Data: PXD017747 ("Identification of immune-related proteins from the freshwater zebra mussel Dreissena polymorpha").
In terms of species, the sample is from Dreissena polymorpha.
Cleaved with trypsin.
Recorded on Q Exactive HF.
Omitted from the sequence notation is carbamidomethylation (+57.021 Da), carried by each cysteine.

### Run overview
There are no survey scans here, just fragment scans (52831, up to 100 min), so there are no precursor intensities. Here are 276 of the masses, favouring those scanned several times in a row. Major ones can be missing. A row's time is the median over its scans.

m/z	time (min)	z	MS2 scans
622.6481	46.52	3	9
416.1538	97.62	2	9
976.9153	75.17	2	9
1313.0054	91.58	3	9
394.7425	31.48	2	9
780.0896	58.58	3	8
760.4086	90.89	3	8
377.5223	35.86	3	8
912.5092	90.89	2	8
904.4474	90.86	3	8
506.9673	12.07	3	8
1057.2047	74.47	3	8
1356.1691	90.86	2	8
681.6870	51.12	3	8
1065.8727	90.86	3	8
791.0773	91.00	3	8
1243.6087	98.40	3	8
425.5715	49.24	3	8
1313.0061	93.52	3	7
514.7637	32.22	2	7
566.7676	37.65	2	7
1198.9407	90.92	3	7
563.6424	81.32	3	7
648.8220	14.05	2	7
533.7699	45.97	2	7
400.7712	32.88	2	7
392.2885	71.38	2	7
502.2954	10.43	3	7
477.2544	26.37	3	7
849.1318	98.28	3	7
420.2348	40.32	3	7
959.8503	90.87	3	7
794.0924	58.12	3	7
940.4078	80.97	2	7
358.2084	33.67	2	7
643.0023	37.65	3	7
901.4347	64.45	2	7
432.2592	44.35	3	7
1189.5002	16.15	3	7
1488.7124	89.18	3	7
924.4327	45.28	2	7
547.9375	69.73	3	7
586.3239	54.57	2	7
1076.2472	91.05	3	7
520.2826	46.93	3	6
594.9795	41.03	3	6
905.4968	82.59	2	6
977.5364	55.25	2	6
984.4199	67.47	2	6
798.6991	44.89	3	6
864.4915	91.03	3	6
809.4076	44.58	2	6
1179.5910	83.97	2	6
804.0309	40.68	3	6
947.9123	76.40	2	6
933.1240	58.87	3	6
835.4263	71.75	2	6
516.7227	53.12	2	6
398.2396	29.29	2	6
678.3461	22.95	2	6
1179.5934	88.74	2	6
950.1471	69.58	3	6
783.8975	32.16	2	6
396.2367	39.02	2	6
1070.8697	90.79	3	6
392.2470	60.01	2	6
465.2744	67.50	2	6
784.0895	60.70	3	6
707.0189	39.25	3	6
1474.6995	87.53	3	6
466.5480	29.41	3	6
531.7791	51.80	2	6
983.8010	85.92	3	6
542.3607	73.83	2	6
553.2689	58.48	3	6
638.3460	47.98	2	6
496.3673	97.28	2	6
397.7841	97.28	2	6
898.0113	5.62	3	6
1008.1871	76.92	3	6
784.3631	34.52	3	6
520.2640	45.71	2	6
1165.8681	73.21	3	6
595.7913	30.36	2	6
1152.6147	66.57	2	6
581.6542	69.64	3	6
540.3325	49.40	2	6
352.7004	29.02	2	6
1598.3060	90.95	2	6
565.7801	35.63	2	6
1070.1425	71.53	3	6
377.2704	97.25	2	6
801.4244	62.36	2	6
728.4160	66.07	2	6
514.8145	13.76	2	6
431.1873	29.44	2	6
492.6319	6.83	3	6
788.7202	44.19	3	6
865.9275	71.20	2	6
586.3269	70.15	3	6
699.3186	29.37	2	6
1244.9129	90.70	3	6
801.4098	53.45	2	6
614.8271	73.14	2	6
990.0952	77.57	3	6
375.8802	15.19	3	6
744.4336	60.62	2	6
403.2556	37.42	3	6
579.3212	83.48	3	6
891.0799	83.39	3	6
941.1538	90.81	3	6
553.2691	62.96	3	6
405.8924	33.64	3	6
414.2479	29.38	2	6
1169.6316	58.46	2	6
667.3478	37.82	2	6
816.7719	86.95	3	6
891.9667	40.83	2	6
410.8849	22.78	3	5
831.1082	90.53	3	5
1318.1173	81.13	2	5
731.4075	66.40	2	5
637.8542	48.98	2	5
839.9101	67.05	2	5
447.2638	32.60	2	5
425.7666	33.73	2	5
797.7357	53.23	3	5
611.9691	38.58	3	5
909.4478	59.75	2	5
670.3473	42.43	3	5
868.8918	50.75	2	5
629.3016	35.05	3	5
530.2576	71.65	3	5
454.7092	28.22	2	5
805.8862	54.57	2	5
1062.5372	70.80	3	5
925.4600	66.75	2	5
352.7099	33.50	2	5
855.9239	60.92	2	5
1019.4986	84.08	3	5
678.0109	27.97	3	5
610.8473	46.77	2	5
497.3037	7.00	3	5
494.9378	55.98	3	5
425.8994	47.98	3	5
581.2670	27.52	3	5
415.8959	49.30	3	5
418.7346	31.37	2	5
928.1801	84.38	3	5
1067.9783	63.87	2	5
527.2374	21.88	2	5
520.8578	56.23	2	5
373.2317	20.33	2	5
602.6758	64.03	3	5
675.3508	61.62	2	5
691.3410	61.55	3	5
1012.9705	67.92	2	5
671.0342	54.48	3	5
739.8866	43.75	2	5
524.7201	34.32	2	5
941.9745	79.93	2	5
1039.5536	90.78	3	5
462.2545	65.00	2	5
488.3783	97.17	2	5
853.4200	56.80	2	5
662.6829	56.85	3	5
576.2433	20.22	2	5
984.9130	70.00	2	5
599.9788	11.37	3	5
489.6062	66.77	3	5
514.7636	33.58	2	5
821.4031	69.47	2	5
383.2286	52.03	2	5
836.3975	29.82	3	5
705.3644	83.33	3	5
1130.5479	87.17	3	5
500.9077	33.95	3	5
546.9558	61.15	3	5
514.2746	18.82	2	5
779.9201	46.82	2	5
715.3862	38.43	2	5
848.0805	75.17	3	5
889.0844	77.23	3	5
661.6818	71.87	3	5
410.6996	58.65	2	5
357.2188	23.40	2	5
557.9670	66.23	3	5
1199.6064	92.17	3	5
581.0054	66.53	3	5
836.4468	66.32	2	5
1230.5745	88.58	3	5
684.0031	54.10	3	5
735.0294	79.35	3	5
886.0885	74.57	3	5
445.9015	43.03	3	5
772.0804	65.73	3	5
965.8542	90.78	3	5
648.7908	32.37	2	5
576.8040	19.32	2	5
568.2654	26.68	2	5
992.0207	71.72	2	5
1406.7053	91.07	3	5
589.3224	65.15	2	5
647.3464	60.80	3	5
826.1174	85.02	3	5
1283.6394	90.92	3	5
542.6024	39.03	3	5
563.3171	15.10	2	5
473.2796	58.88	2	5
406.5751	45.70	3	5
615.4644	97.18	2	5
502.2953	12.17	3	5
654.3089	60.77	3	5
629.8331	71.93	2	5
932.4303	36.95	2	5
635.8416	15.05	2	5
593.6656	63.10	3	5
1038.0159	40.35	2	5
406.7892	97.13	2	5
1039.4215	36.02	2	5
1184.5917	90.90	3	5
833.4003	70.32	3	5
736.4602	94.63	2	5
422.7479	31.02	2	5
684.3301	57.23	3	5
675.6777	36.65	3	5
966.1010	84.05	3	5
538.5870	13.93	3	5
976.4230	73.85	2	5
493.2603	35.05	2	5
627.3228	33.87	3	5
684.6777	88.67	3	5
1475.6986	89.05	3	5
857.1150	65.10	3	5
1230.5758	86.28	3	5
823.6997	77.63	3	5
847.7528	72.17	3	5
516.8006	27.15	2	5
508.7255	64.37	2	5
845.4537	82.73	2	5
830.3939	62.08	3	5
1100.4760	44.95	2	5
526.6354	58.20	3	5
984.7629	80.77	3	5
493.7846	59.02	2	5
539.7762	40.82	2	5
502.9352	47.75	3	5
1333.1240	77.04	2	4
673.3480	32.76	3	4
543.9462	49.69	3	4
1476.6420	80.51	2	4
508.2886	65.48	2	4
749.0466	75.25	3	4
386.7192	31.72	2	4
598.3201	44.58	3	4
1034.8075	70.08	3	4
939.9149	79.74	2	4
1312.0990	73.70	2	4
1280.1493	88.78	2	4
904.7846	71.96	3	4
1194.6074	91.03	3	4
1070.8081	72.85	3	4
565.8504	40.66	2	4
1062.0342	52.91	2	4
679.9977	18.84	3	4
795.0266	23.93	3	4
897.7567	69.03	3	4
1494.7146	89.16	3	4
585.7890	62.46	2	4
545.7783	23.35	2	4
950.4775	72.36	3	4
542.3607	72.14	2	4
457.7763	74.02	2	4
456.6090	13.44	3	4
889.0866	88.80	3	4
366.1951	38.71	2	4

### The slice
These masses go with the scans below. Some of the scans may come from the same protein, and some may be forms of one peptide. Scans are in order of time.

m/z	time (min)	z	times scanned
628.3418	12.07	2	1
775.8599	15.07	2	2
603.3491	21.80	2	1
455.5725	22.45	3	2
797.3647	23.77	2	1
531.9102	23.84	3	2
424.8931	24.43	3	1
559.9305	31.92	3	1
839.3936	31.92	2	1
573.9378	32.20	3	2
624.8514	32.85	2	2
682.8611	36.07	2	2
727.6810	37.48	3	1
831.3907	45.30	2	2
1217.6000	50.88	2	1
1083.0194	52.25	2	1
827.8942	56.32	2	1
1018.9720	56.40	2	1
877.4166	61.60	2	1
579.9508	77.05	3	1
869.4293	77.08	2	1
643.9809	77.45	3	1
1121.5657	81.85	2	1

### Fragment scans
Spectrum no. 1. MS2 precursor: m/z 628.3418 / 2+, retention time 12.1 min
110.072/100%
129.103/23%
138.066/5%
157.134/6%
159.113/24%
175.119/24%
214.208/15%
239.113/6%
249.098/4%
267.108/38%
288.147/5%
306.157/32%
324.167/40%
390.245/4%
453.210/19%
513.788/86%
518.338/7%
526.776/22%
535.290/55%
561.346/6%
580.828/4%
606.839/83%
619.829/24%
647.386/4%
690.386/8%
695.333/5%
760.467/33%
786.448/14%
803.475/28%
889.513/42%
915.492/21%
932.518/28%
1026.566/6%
Peptide: SVHELEK(carb)SKR
Confidence: likely
Next best: SVHELEKSK(carb)R, long shot
The doubt is over which residue is modified.
Assignments for the leading candidate: {"175.119": "y1", "390.245": "y3", "561.346": "y4", "690.386": "y5", "803.475": "y6", "932.518": "y7", "535.290": "y8^2+", "324.167": "b3", "453.210": "b4", "695.333": "b6", "786.448": "y6-17", "915.492": "y7-17", "526.776": "y8-17^2+", "306.157": "b3-18", "159.113": "a2", "619.829": "precursor-17^2+", "239.113": "HE-28 internal", "249.098": "HE-18 internal", "267.108": "HE internal", "110.072": "Imm-H"}

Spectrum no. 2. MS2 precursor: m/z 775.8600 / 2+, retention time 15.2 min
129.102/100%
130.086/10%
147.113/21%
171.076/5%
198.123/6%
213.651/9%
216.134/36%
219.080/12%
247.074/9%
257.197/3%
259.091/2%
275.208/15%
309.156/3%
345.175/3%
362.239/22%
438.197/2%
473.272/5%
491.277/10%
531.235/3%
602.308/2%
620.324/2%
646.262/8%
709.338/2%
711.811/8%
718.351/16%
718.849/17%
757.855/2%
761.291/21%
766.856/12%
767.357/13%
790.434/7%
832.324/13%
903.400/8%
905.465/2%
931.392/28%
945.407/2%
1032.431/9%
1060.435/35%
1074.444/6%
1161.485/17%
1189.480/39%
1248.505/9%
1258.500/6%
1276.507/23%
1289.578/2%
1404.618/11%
Peptide: DMAGRDDAVEESKK
Confidence: near certain
Assignments: {"147.113": "y1", "275.208": "y2", "362.239": "y3", "491.277": "y4", "620.324": "y5", "790.434": "y7", "905.465": "y8", "718.351": "y13^2+", "247.074": "b2", "531.235": "b5", "646.262": "b6", "761.291": "b7", "832.324": "b8", "931.392": "b9", "1060.435": "b10", "1189.480": "b11", "1276.507": "b12", "1404.618": "b13", "129.102": "y1-18", "130.086": "y1-17", "257.197": "y2-18", "473.272": "y4-18", "602.308": "y5-18", "709.338": "y13-18^2+", "1258.500": "b12-18", "219.080": "a2", "903.400": "a9", "1161.485": "a11", "766.856": "precursor-18^2+", "198.123": "SK-18 internal", "216.134": "SK internal", "259.091": "EE internal", "345.175": "ESK internal", "718.849": "y13^2+ M+1", "767.357": "precursor-18^2+ M+1"}

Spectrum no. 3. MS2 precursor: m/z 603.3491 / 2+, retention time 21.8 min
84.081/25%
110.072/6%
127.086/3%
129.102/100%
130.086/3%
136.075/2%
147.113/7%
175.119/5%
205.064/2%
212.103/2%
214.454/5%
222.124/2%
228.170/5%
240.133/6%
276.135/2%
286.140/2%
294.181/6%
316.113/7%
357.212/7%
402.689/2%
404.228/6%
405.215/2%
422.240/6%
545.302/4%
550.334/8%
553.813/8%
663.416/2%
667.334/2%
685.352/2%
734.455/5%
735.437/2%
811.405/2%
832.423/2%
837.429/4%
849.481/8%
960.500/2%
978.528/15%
Peptide: VKEDAIKQFK
Confidence: near certain
Assignments: {"147.113": "y1", "294.181": "y2", "422.240": "y3", "550.334": "y4", "663.416": "y5", "734.455": "y6", "849.481": "y7", "978.528": "y8", "553.813": "y9^2+", "228.170": "b2", "357.212": "b3", "129.102": "y1-18", "130.086": "y1-17", "404.228": "y3-18", "405.215": "y3-17", "545.302": "y9-17^2+", "316.113": "EDA internal", "84.081": "Imm-K-17"}

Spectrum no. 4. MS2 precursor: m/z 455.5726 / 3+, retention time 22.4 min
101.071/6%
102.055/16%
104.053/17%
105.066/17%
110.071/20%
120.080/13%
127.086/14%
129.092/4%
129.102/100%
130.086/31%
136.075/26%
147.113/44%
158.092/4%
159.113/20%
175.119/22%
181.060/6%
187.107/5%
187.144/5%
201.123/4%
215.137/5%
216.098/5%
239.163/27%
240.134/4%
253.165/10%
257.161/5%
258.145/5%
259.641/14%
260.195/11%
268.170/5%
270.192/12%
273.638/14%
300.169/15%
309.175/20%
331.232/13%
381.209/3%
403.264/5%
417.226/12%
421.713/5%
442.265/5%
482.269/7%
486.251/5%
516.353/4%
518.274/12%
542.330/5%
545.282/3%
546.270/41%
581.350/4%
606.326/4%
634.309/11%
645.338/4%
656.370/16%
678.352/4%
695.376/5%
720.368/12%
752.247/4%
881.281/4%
Peptide: LRM(ox)EVNM(ox)QALK
Confidence: near certain
Assignments: {"147.113": "y1", "260.195": "y2", "331.232": "y3", "606.326": "y5", "720.368": "y6", "270.192": "b2", "417.226": "b3", "546.270": "b4", "273.638": "b4^2+", "645.338": "b5", "129.102": "y1-18", "130.086": "y1-17", "442.265": "y4-17", "542.330": "y5-64", "656.370": "y6-64", "253.165": "b2-17", "127.086": "b2-17^2+", "482.269": "b4-64", "695.376": "b6-64", "518.274": "a4", "101.071": "Imm-Q", "102.055": "Imm-E", "104.053": "Imm-M"}

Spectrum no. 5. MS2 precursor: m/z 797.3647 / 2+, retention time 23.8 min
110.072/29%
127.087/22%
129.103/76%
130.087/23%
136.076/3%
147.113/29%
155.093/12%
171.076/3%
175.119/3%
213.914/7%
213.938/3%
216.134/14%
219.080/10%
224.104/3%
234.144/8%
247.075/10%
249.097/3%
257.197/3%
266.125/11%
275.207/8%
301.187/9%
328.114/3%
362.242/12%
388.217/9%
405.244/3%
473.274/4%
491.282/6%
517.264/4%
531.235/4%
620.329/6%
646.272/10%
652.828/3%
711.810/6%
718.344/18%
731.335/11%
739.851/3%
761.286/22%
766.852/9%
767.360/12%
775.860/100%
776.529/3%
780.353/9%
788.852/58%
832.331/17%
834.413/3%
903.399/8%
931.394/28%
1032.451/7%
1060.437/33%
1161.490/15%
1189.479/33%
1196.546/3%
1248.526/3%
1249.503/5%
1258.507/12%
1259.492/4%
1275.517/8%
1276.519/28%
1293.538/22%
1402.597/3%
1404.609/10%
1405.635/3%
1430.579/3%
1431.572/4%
Against scan 2, the neutral mass is about 43.01 Da heavier. Recurring here: scan 2's b5, b7, b8, b9, b10, b11, b12 and y1. Shifted by that mass, divided by the ion's charge: that scan's y3 to 405.244, y13^2+ to 739.851.
Peptide: DMAGRDDAVEESK(carb)K
Confidence: very likely
Assignments: {"147.113": "y1", "405.244": "y3", "739.851": "y13^2+", "247.075": "b2", "531.235": "b5", "761.286": "b7", "832.331": "b8", "931.394": "b9", "1060.437": "b10", "1189.479": "b11", "1276.519": "b12", "129.103": "y1-18", "130.087": "y1-17", "301.187": "y2-17", "388.217": "y3-17", "517.264": "y4-17", "731.335": "y13-17^2+", "1258.507": "b12-18", "1259.492": "b12-17", "1430.579": "b13-17", "219.080": "a2", "903.399": "a9", "1161.490": "a11", "788.852": "precursor-17^2+", "1431.572": "b13-17 M+1"}

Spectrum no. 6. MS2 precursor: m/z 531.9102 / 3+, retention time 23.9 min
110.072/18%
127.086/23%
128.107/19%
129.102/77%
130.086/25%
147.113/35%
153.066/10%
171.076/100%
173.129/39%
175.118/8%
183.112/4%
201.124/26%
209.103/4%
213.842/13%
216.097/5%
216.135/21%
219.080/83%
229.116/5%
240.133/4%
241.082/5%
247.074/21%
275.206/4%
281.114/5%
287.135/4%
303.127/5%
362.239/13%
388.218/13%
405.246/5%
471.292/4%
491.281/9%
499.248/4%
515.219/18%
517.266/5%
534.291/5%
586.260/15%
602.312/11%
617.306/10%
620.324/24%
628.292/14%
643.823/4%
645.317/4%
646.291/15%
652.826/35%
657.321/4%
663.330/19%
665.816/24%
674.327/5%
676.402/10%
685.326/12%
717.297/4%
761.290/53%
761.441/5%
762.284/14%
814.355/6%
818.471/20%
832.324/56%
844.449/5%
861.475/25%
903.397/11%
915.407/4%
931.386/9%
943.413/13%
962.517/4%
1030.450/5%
The same neutral mass as scan 5, in a different charge state and at about the same time. Recurring here: that scan's b2, b7, b8, b9, y1 and y3.
Peptide: DMAGRDDAVEESK(carb)K
Confidence: likely
Assignments: {"147.113": "y1", "405.246": "y3", "534.291": "y4", "663.330": "y5", "674.327": "y12^2+", "247.074": "b2", "761.290": "b7", "832.324": "b8", "931.386": "b9", "129.102": "y1-18", "130.086": "y1-17", "388.218": "y3-17", "517.266": "y4-17", "645.317": "y5-18", "665.816": "y12-17^2+", "219.080": "a2", "903.397": "a9"}

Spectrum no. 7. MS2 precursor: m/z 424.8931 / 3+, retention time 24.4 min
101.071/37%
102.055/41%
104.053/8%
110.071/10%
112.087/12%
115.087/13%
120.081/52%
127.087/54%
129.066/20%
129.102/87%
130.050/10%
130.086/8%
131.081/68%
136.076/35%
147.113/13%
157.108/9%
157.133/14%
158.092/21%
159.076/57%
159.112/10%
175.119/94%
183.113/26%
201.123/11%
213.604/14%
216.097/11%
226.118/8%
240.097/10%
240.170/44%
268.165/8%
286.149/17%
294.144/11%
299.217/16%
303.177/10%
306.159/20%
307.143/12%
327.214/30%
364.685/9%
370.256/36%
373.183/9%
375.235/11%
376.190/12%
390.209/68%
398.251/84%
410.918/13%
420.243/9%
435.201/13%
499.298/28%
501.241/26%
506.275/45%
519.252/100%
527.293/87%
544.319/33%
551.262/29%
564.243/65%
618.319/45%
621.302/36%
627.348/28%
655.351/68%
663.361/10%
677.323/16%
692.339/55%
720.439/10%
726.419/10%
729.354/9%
Peptide: RGLAEQVESQR
Confidence: near certain
Assignments: {"175.119": "y1", "303.177": "y2", "390.209": "y3", "519.252": "y4", "618.319": "y5", "327.214": "b3", "398.251": "b4", "527.293": "b5", "655.351": "b6", "157.108": "y1-18", "158.092": "y1-17", "286.149": "y2-17", "373.183": "y3-17", "501.241": "y4-18", "729.354": "y6-17", "364.685": "y6-18^2+", "299.217": "a3", "370.256": "a4", "499.298": "a5", "101.071": "Imm-Q", "102.055": "Imm-E", "112.087": "Imm-R-17"}

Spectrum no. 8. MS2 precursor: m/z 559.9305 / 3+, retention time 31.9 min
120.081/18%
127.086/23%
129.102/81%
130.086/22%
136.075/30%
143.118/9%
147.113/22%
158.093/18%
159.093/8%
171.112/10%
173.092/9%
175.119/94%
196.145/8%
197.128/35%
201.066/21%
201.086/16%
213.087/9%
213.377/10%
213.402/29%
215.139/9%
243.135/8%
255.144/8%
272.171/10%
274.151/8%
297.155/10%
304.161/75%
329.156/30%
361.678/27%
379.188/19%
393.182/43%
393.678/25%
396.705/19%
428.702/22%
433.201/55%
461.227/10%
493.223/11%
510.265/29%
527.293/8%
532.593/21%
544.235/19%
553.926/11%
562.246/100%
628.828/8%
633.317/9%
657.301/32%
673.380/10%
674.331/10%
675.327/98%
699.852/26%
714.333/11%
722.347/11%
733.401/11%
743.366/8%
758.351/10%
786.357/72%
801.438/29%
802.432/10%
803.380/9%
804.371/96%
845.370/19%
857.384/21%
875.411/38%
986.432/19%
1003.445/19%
Peptide: QLREM(ox)EAELEEER
Confidence: near certain
Assignments: {"175.119": "y1", "304.161": "y2", "433.201": "y3", "562.246": "y4", "675.327": "y5", "804.371": "y6", "875.411": "y7", "527.293": "b4", "674.331": "b5", "803.380": "b6", "1003.445": "b8", "158.093": "y1-17", "544.235": "y4-18", "510.265": "b4-17", "255.144": "b4-18^2+", "657.301": "b5-17", "329.156": "b5-17^2+", "393.182": "b6-18^2+", "393.678": "b6-17^2+", "857.384": "b7-17", "428.702": "b7-18^2+", "986.432": "b8-17", "493.223": "b8-18^2+", "553.926": "precursor-18^3+", "173.092": "EA-28 internal", "201.086": "EA internal", "215.139": "EL-28 internal", "243.135": "EL internal"}

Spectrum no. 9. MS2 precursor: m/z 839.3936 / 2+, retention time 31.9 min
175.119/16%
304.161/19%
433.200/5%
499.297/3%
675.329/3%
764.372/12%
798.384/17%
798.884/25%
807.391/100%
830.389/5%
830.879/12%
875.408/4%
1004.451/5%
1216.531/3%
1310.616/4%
The same neutral mass as scan 8, in a different charge state and at about the same time. Recurring here: scan 8's y1, y2, y3, y5 and y7.
Peptide: QLREM(ox)EAELEEER
Confidence: near certain
Assignments: {"175.119": "y1", "304.161": "y2", "433.200": "y3", "675.329": "y5", "875.408": "y7", "1004.451": "y8", "1216.531": "y10-64", "1310.616": "b11-64", "807.391": "precursor-64^2+", "830.389": "precursor-18^2+", "830.879": "precursor-17^2+"}

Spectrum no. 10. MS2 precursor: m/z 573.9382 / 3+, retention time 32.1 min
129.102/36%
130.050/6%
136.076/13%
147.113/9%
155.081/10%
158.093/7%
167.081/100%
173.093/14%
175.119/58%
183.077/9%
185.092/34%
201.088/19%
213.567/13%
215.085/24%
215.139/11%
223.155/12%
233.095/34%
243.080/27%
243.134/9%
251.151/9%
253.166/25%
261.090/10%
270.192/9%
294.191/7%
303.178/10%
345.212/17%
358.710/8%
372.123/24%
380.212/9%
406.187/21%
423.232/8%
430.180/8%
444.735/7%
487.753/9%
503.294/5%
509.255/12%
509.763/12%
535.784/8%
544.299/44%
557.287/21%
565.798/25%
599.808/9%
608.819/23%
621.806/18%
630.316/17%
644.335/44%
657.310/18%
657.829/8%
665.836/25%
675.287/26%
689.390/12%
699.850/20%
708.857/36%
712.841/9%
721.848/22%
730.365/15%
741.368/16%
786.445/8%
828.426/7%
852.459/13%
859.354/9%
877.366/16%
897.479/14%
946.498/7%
Peptide: none found

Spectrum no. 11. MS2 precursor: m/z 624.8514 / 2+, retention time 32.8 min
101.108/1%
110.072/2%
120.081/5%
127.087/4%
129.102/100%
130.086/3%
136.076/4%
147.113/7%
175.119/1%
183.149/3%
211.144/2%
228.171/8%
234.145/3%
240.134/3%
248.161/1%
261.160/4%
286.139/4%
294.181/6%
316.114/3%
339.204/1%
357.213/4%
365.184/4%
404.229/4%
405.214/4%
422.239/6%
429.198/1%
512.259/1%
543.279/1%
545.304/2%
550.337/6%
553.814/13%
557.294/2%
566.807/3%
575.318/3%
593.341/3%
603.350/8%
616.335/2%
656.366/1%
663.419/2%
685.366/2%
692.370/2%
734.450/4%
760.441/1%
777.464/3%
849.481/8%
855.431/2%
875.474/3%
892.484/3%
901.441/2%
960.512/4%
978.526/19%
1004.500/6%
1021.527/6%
Relative to scan 3, this peptide measures about 43.00 Da heavier. Shared peaks include that scan's b2, b3, y1, y2 and y3. Shifted by that mass, divided by the ion's charge: scan 3's y4 to 593.341, y6 to 777.464, y7 to 892.484, y8 to 1021.527, y9^2+ to 575.318.
Peptide: VKEDAIK(carb)QFK
Confidence: very likely
Assignments: {"147.113": "y1", "294.181": "y2", "422.239": "y3", "593.341": "y4", "777.464": "y6", "892.484": "y7", "1021.527": "y8", "575.318": "y9^2+", "228.171": "b2", "357.213": "b3", "543.279": "b5", "656.366": "b6", "129.102": "y1-18", "130.086": "y1-17", "404.229": "y3-18", "405.214": "y3-17", "760.441": "y6-17", "875.474": "y7-17", "1004.500": "y8-17", "566.807": "y9-17^2+", "211.144": "b2-17", "339.204": "b3-18", "616.335": "precursor-17^2+", "316.114": "EDA internal", "429.198": "EDAI internal", "101.108": "Imm-K", "120.081": "Imm-F"}

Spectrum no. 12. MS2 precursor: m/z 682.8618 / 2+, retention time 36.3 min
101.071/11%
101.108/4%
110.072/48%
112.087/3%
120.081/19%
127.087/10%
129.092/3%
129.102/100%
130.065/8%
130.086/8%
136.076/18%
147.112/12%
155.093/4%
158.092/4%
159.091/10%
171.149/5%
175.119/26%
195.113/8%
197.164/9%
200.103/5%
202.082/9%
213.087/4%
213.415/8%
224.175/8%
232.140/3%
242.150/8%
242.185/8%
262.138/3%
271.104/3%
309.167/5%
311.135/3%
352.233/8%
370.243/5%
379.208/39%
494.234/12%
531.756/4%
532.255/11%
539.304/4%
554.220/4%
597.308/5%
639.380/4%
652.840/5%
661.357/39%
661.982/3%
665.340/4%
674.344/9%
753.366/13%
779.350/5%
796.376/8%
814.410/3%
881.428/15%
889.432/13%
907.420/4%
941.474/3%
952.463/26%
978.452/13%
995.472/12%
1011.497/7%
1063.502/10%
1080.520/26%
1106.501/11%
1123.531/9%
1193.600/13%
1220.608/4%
Peptide: KLQAQMK(carb)DFGR
Confidence: very likely
Assignments: {"175.119": "y1", "232.140": "y2", "379.208": "y3", "494.234": "y4", "665.340": "y5", "796.376": "y6", "995.472": "y8", "1123.531": "y9", "242.185": "b2", "370.243": "b3", "158.092": "y1-17", "779.350": "y6-17", "978.452": "y8-17", "1106.501": "y9-17", "224.175": "b2-18", "352.233": "b3-18", "101.108": "a1", "674.344": "precursor-17^2+", "101.071": "Imm-Q", "112.087": "Imm-R-17", "120.081": "Imm-F"}

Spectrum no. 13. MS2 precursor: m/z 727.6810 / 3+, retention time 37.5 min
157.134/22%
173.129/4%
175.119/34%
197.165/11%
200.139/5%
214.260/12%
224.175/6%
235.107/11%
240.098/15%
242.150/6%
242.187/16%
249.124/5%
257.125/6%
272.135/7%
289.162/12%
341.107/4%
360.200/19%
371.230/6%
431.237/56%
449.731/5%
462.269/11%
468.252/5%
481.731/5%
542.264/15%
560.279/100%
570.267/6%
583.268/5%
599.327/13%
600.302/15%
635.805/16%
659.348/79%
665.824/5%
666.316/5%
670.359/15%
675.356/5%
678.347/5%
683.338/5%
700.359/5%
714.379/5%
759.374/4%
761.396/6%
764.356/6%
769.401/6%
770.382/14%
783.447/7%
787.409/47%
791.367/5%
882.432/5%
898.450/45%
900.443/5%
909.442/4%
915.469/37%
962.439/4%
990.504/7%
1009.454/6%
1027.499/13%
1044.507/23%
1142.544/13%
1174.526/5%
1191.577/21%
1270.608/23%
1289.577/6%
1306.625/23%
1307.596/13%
Peptide: KLENDM(ox)KDFEQQVEAANR
Confidence: near certain
Assignments: {"175.119": "y1", "289.162": "y2", "360.200": "y3", "431.237": "y4", "560.279": "y5", "659.348": "y6", "787.409": "y7", "915.469": "y8", "1044.507": "y9", "1191.577": "y10", "791.367": "y13^2+", "242.187": "b2", "371.230": "b3", "600.302": "b5", "272.135": "y2-17", "542.264": "y5-18", "769.401": "y7-18", "770.382": "y7-17", "1289.577": "y11-17", "759.374": "y13-64^2+", "224.175": "b2-18", "468.252": "b4-17", "583.268": "b5-17", "683.338": "b6-64", "257.125": "QQ internal"}

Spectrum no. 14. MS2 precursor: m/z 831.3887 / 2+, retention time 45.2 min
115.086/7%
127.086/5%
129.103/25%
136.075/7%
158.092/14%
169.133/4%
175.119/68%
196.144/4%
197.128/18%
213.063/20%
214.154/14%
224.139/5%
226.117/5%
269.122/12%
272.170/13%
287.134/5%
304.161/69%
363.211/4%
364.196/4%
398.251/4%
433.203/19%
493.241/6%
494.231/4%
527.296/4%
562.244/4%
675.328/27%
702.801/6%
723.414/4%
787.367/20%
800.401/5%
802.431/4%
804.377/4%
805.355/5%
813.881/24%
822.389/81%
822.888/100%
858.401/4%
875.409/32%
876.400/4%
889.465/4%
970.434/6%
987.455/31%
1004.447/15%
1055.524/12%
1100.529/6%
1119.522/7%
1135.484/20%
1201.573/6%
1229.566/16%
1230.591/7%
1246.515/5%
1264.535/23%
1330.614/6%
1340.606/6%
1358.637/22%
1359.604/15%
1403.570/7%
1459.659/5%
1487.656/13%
Against scan 8, the neutral mass is about 16.01 Da lighter. Recurring here: scan 8's b4, y1, y2, y3, y4, y5, y6 and y7. Shifted by that mass: that scan's b6 to 787.367, b8 to 987.455.
Peptide: QLREMEAELEEER
Confidence: very likely
Assignments: {"175.119": "y1", "304.161": "y2", "433.203": "y3", "562.244": "y4", "675.328": "y5", "804.377": "y6", "875.409": "y7", "1004.447": "y8", "1135.484": "y9", "1264.535": "y10", "398.251": "b3", "527.296": "b4", "787.367": "b6", "858.401": "b7", "987.455": "b8", "494.231": "b8^2+", "1100.529": "b9", "1229.566": "b10", "1358.637": "b11", "1487.656": "b12", "158.092": "y1-17", "287.134": "y2-17", "1246.515": "y10-18", "224.139": "b2-18", "970.434": "b8-17", "1340.606": "b11-18", "214.154": "a2", "822.389": "precursor-18^2+", "822.888": "precursor-17^2+"}

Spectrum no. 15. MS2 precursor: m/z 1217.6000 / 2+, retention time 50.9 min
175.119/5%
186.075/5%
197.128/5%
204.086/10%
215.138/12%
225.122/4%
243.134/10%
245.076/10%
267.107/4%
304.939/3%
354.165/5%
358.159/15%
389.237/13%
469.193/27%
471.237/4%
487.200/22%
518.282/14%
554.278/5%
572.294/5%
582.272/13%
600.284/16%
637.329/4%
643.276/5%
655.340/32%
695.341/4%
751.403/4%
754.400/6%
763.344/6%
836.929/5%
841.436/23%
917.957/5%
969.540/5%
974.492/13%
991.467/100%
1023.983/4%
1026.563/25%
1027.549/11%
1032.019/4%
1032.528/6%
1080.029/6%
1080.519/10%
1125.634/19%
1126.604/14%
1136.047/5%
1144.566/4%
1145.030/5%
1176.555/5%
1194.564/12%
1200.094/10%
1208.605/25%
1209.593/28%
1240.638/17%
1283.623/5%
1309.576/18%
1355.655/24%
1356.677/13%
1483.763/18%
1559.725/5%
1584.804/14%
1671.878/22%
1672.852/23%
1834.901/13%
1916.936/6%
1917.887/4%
Peptide: ELEDLYSTKDDVGKSVHELEK
Confidence: near certain
Assignments: {"389.237": "y3", "518.282": "y4", "655.340": "y5", "754.400": "y6", "841.436": "y7", "969.540": "y8", "1026.563": "y9", "1125.634": "y10", "1240.638": "y11", "1355.655": "y12", "1483.763": "y13", "1584.804": "y14", "1671.878": "y15", "1834.901": "y16", "917.957": "y16^2+", "974.492": "y17^2+", "1032.019": "y18^2+", "243.134": "b2", "487.200": "b4", "600.284": "b5", "763.344": "b6", "1194.564": "b10", "1309.576": "b11", "1916.936": "b17", "1080.029": "b19^2+", "1144.566": "b20^2+", "637.329": "y5-18", "225.122": "b2-18", "354.165": "b3-18", "469.193": "b4-18", "582.272": "b5-18", "1176.555": "b10-18", "1136.047": "b20-17^2+", "215.138": "a2", "572.294": "a5", "1208.605": "precursor-18^2+", "245.076": "ED internal", "267.107": "HE internal", "358.159": "LED internal", "1032.528": "y18^2+ M+1"}

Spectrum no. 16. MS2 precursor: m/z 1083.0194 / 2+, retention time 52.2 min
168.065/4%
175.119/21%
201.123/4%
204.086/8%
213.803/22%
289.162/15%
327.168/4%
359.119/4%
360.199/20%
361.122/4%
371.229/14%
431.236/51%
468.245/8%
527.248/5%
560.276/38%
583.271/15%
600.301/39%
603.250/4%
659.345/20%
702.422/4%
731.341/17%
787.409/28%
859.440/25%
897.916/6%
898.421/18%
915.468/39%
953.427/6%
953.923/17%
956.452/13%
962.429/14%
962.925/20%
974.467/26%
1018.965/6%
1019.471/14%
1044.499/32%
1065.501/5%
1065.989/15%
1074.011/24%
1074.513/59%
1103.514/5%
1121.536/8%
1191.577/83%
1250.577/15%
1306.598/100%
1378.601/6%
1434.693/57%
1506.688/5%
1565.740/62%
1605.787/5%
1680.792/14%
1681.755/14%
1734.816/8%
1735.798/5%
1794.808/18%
Relative to scan 13, this peptide measures about 16.00 Da lighter. The peaks in common include scan 13's y3, y4, y5, y6, y7, y8, y9 and y10.
Peptide: KLENDMKDFEQQVEAANR
Confidence: near certain
Assignments: {"175.119": "y1", "289.162": "y2", "360.199": "y3", "431.236": "y4", "560.276": "y5", "659.345": "y6", "787.409": "y7", "915.468": "y8", "1044.499": "y9", "1191.577": "y10", "1306.598": "y11", "1434.693": "y12", "1565.740": "y13", "1680.792": "y14", "1794.808": "y15", "897.916": "y15^2+", "962.429": "y16^2+", "1018.965": "y17^2+", "371.229": "b3", "600.301": "b5", "731.341": "b6", "859.440": "b7", "974.467": "b8", "1121.536": "b9", "1250.577": "b10", "1506.688": "b12", "1605.787": "b13", "1734.816": "b14", "953.427": "y16-18^2+", "953.923": "y16-17^2+", "468.245": "b4-17", "583.271": "b5-17", "956.452": "b8-18", "1103.514": "b9-18", "1074.011": "precursor-18^2+", "1074.513": "precursor-17^2+", "359.119": "END internal", "962.925": "y16^2+ M+1", "1019.471": "y17^2+ M+1"}

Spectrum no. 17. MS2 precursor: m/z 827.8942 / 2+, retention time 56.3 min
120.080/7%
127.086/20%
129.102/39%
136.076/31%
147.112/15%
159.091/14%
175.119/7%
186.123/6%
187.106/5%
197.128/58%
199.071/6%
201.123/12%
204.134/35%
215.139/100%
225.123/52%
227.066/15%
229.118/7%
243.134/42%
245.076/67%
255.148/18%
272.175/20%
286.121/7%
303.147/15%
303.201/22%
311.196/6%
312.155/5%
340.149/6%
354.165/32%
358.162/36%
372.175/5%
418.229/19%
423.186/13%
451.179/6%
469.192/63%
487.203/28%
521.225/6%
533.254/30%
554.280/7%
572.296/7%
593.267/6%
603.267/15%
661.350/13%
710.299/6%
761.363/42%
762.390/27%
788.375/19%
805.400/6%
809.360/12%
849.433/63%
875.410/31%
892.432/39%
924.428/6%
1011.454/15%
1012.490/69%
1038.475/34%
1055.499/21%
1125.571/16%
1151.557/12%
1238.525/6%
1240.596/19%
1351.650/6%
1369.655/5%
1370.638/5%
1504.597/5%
Compared with scan 15, the neutral mass is about 779.41 Da lighter. Recurring here: that scan's b2 and b4. Moved by the same mass: that scan's y14 to 805.400 (y7 here), y16 to 1055.499 (y9 here).
Peptide: ELEDLYSTK(carb)DDVGK
Confidence: very likely
Assignments: {"147.112": "y1", "204.134": "y2", "303.201": "y3", "418.229": "y4", "533.254": "y5", "805.400": "y7", "892.432": "y8", "1055.499": "y9", "243.134": "b2", "372.175": "b3", "487.203": "b4", "129.102": "y1-18", "186.123": "y2-18", "187.106": "y2-17", "788.375": "y7-17", "875.410": "y8-17", "1038.475": "y9-17", "1151.557": "y10-17", "225.123": "b2-18", "354.165": "b3-18", "469.192": "b4-18", "215.139": "a2", "201.123": "DL-28 internal", "227.066": "ED-18 internal", "229.118": "DL internal", "245.076": "ED internal", "340.149": "LED-18 internal", "358.162": "LED internal", "521.225": "EDLY internal", "136.076": "Imm-Y"}

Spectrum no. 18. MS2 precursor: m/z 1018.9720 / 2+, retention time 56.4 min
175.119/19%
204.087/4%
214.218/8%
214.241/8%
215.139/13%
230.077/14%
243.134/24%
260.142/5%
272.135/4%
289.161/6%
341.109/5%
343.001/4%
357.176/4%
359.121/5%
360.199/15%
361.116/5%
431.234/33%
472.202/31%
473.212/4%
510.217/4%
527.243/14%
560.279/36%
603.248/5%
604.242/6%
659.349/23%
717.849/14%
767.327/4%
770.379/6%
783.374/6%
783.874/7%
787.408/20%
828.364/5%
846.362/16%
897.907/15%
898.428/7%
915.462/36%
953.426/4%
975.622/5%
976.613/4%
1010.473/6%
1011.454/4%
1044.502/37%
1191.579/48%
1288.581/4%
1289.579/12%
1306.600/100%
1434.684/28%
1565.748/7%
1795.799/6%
Relative to scan 16, the neutral mass is about 128.09 Da lighter. Recurring here: that scan's y7, y8, y9, y10, y11, y12, y13 and y15^2+. Moved by the same mass: that scan's b3 to 243.134 (b2 here), b5 to 472.202 (b4 here), b6 to 603.248 (b5 here), b8 to 846.362 (b7 here).
Peptide: LENDMKDFEQQVEAANR
Confidence: near certain
Assignments: {"175.119": "y1", "289.161": "y2", "360.199": "y3", "431.234": "y4", "560.279": "y5", "659.349": "y6", "787.408": "y7", "915.462": "y8", "1044.502": "y9", "1191.579": "y10", "1306.600": "y11", "1434.684": "y12", "717.849": "y12^2+", "1565.748": "y13", "783.374": "y13^2+", "897.907": "y15^2+", "243.134": "b2", "357.176": "b3", "472.202": "b4", "603.248": "b5", "846.362": "b7", "272.135": "y2-17", "770.379": "y7-17", "898.428": "y8-17", "1288.581": "y11-18", "1289.579": "y11-17", "953.426": "y16-18^2+", "828.364": "b7-18", "215.139": "a2", "1010.473": "precursor-17^2+", "230.077": "ND internal", "260.142": "MK internal", "341.109": "END-18 internal", "359.121": "END internal", "361.116": "NDM internal", "783.874": "y13^2+ M+1"}

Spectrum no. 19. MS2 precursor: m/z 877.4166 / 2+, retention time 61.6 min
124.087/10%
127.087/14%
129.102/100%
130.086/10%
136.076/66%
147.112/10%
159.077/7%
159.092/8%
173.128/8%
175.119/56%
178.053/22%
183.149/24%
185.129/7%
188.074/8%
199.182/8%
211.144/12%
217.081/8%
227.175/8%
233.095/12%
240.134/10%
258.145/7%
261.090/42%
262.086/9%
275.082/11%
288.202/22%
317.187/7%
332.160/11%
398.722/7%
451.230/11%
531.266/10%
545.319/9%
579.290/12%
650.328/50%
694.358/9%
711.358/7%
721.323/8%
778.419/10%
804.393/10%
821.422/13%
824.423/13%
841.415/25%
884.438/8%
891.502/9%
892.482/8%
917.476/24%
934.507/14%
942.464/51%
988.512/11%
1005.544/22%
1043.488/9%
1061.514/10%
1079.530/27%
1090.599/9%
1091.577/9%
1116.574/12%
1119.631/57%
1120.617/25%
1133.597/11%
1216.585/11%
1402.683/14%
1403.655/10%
Peptide: MEVNM(ox)QALK(carb)AQFER
Confidence: very likely
Assignments: {"175.119": "y1", "451.230": "y3", "579.290": "y4", "650.328": "y5", "821.422": "y6", "934.507": "y7", "1005.544": "y8", "1133.597": "y9", "261.090": "b2", "804.393": "y6-17", "917.476": "y7-17", "988.512": "y8-17", "1116.574": "y9-17", "233.095": "a2", "332.160": "a3"}

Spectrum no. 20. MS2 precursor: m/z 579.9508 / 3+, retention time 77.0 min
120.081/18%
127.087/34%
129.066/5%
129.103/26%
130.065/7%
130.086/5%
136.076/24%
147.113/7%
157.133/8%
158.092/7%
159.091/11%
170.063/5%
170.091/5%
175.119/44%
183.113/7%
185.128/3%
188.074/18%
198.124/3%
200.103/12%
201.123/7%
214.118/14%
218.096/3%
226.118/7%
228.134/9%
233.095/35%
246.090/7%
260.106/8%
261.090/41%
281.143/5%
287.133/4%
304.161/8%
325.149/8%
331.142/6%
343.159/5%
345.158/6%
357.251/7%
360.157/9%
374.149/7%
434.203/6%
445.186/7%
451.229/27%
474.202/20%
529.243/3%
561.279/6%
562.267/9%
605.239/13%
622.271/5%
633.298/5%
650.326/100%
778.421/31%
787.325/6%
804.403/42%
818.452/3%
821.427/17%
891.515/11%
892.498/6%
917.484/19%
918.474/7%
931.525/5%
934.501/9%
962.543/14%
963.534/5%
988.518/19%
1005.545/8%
Compared with scan 19, this peptide measures about 15.99 Da lighter. The peaks in common include that scan's b2, y1, y3, y5, y6, y7 and y8.
Peptide: MEVNMQALK(carb)AQFER
Confidence: very likely
Assignments: {"175.119": "y1", "304.161": "y2", "451.229": "y3", "226.118": "y3^2+", "650.326": "y5", "821.427": "y6", "934.501": "y7", "1005.545": "y8", "261.090": "b2", "360.157": "b3", "474.202": "b4", "605.239": "b5", "158.092": "y1-17", "287.133": "y2-17", "434.203": "y3-17", "561.279": "y4-18", "562.267": "y4-17", "281.143": "y4-18^2+", "633.298": "y5-17", "804.403": "y6-17", "917.484": "y7-17", "988.518": "y8-17", "233.095": "a2", "157.133": "AL-28 internal", "185.128": "AL internal", "200.103": "QA internal", "214.118": "VN internal", "218.096": "NM-28 internal", "246.090": "NM internal", "260.106": "MQ internal", "325.149": "EVN-18 internal", "331.142": "MQA internal", "343.159": "EVN internal", "345.158": "VNM internal", "374.149": "NMQ internal", "445.186": "NMQA internal", "120.081": "Imm-F"}

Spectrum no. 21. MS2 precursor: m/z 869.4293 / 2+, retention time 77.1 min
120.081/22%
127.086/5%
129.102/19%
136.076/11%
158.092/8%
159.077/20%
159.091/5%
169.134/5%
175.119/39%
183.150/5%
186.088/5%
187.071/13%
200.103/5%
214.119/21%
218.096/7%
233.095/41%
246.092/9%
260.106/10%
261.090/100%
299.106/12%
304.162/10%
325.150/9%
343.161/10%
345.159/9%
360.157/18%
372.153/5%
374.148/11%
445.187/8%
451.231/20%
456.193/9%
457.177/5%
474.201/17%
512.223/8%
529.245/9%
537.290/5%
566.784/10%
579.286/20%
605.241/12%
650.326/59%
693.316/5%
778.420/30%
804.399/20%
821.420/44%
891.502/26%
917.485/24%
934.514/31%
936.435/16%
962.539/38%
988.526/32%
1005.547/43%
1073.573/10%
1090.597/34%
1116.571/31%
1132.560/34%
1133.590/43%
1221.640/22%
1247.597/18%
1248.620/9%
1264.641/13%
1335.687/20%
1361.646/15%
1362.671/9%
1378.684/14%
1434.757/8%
Same neutral mass as scan 20, in a different charge state and at about the same time. Shared peaks include that scan's b5, y1, y2, y3, y5, y6, y7 and y8.
Peptide: MEVNMQALK(carb)AQFER
Confidence: very likely
Assignments: {"175.119": "y1", "304.162": "y2", "451.231": "y3", "579.286": "y4", "650.326": "y5", "821.420": "y6", "934.514": "y7", "1005.547": "y8", "1133.590": "y9", "1264.641": "y10", "1378.684": "y11", "261.090": "b2", "360.157": "b3", "474.201": "b4", "605.241": "b5", "158.092": "y1-17", "804.399": "y6-17", "917.485": "y7-17", "988.526": "y8-17", "1116.571": "y9-17", "1247.597": "y10-17", "1361.646": "y11-17", "456.193": "b4-18", "457.177": "b4-17", "233.095": "a2", "200.103": "QA internal", "214.119": "VN internal", "218.096": "NM-28 internal", "246.092": "NM internal", "260.106": "MQ internal", "325.150": "EVN-18 internal", "343.161": "EVN internal", "345.159": "VNM internal", "374.148": "NMQ internal", "445.187": "NMQA internal", "120.081": "Imm-F"}

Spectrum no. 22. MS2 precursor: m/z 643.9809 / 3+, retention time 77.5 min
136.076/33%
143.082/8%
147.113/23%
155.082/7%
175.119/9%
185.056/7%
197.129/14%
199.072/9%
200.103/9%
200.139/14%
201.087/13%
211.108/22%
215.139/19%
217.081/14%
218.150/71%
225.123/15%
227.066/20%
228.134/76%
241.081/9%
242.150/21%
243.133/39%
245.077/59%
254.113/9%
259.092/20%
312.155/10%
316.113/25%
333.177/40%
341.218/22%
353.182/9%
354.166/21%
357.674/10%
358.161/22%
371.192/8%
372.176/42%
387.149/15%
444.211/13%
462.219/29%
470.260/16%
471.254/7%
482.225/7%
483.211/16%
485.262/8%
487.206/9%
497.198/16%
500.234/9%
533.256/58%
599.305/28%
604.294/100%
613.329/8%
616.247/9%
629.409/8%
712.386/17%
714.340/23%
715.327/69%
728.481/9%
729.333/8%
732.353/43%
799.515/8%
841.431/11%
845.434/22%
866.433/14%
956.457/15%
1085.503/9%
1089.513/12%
Peptide: VQIEELEDELQAAEDAK
Confidence: near certain
Assignments: {"147.113": "y1", "218.150": "y2", "333.177": "y3", "462.219": "y4", "533.256": "y5", "604.294": "y6", "732.353": "y7", "845.434": "y8", "1089.513": "y10", "228.134": "b2", "341.218": "b3", "470.260": "b4", "599.305": "b5", "712.386": "b6", "841.431": "b7", "956.457": "b8", "1085.503": "b9", "444.211": "y4-18", "714.340": "y7-18", "715.327": "y7-17", "357.674": "y7-18^2+", "211.108": "b2-17", "200.139": "a2", "143.082": "AA internal", "200.103": "QA internal", "201.087": "AE internal", "215.139": "IE-28 internal", "217.081": "ED-28 internal", "225.123": "IE-18 internal", "227.066": "ED-18 internal", "241.081": "EE-18 internal", "242.150": "QI internal", "243.133": "IE internal", "245.077": "ED internal", "259.092": "EE internal", "316.113": "AED internal", "353.182": "QIE-18 internal", "354.166": "IEE-18 internal", "358.161": "LED internal", "371.192": "QIE internal", "372.176": "IEE internal", "387.149": "AAED internal", "485.262": "IEEL internal", "487.206": "ELED internal", "500.234": "QIEE internal"}

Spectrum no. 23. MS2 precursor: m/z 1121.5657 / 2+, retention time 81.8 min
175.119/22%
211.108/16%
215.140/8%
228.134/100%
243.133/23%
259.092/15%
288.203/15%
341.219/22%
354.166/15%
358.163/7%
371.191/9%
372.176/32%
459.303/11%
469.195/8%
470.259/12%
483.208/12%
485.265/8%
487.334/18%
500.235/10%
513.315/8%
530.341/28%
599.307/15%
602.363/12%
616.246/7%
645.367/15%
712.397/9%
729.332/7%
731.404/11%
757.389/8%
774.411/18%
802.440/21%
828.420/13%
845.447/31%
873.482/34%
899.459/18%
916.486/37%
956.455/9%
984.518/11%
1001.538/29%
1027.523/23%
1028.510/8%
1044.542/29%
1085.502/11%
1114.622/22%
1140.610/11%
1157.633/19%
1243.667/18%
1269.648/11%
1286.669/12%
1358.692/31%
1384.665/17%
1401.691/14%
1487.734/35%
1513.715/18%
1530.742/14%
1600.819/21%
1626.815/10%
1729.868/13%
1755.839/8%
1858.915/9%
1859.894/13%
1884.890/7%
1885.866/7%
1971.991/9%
Against scan 22, the neutral mass is about 312.20 Da heavier. Recurring here: that scan's b2, b3, b4, b5, b8 and b9. Shifted by that mass: scan 22's y1 to 459.303 (y3 here), y2 to 530.341 (y4 here), y3 to 645.367 (y5 here), y4 to 774.411 (y6 here), y5 to 845.447 (y7 here).
Peptide: VQIEELEDELQAAEDAK(carb)LR
Confidence: very likely
Assignments: {"175.119": "y1", "288.203": "y2", "459.303": "y3", "530.341": "y4", "645.367": "y5", "774.411": "y6", "845.447": "y7", "916.486": "y8", "1044.542": "y9", "1157.633": "y10", "1286.669": "y11", "1401.691": "y12", "1530.742": "y13", "228.134": "b2", "341.219": "b3", "470.259": "b4", "599.307": "b5", "956.455": "b8", "1085.502": "b9", "513.315": "y4-17", "757.389": "y6-17", "828.420": "y7-17", "899.459": "y8-17", "1027.523": "y9-17", "1140.610": "y10-17", "1269.648": "y11-17", "1384.665": "y12-17", "1513.715": "y13-17", "1755.839": "y15-17", "1884.890": "y16-17", "211.108": "b2-17", "215.140": "IE-28 internal", "243.133": "IE internal", "259.092": "EE internal", "354.166": "IEE-18 internal", "358.163": "LED internal", "371.191": "QIE internal", "372.176": "IEE internal", "500.235": "QIEE internal"}

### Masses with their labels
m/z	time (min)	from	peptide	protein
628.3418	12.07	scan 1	SVHELEK(carb)SKR (site uncertain)	Myosin motor domain-containing protein (A0A9D4RDQ0)
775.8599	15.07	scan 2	DMAGRDDAVEESKK	Myosin motor domain-containing protein (A0A9D4RDQ0)
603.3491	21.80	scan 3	VKEDAIKQFK	Myosin motor domain-containing protein (A0A9D4RDQ0)
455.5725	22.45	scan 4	LRM(ox)EVNM(ox)QALK	Myosin motor domain-containing protein (A0A9D4RDQ0)
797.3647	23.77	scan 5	DMAGRDDAVEESK(carb)K	Myosin motor domain-containing protein (A0A9D4RDQ0)
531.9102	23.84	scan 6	DMAGRDDAVEESK(carb)K (uncertain)	Myosin motor domain-containing protein (A0A9D4RDQ0), if the peptide is right
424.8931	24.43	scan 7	RGLAEQVESQR	Myosin motor domain-containing protein (A0A9D4RDQ0)
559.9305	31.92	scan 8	QLREM(ox)EAELEEER	Myosin motor domain-containing protein (A0A9D4RDQ0)
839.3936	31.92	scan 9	QLREM(ox)EAELEEER	Myosin motor domain-containing protein (A0A9D4RDQ0)
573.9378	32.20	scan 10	unknown	-
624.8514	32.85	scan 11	VKEDAIK(carb)QFK	Myosin motor domain-containing protein (A0A9D4RDQ0)
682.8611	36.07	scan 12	KLQAQMK(carb)DFGR	Myosin motor domain-containing protein (A0A9D4RDQ0)
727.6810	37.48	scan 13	KLENDM(ox)KDFEQQVEAANR	Myosin motor domain-containing protein (A0A9D4RDQ0)
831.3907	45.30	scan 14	QLREMEAELEEER	Myosin motor domain-containing protein (A0A9D4RDQ0)
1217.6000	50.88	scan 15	ELEDLYSTKDDVGKSVHELEK	Myosin motor domain-containing protein (A0A9D4RDQ0)
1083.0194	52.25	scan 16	KLENDMKDFEQQVEAANR	Myosin motor domain-containing protein (A0A9D4RDQ0)
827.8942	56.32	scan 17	ELEDLYSTK(carb)DDVGK	Myosin motor domain-containing protein (A0A9D4RDQ0)
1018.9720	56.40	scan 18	LENDMKDFEQQVEAANR	Myosin motor domain-containing protein (A0A9D4RDQ0)
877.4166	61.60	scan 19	MEVNM(ox)QALK(carb)AQFER	Myosin motor domain-containing protein (A0A9D4RDQ0)
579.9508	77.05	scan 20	MEVNMQALK(carb)AQFER	Myosin motor domain-containing protein (A0A9D4RDQ0)
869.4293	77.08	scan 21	MEVNMQALK(carb)AQFER	Myosin motor domain-containing protein (A0A9D4RDQ0)
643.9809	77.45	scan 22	VQIEELEDELQAAEDAK	Myosin motor domain-containing protein (A0A9D4RDQ0)
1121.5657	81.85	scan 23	VQIEELEDELQAAEDAK(carb)LR	Myosin motor domain-containing protein (A0A9D4RDQ0)

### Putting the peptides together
- Scans 1, 2, 3, 4, 5, 7, 8, 9, 11, 12, 13, 14, 15, 16, 17, 18, 19, 20, 21, 22 and 23: 14 peptides of Myosin motor domain-containing protein (DPMN_026642, A0A9D4RDQ0). These scans cover residues 1405-1485, 1490-1502 and 1514-1552 of its 1856 residues. Scan 6 may belong here too.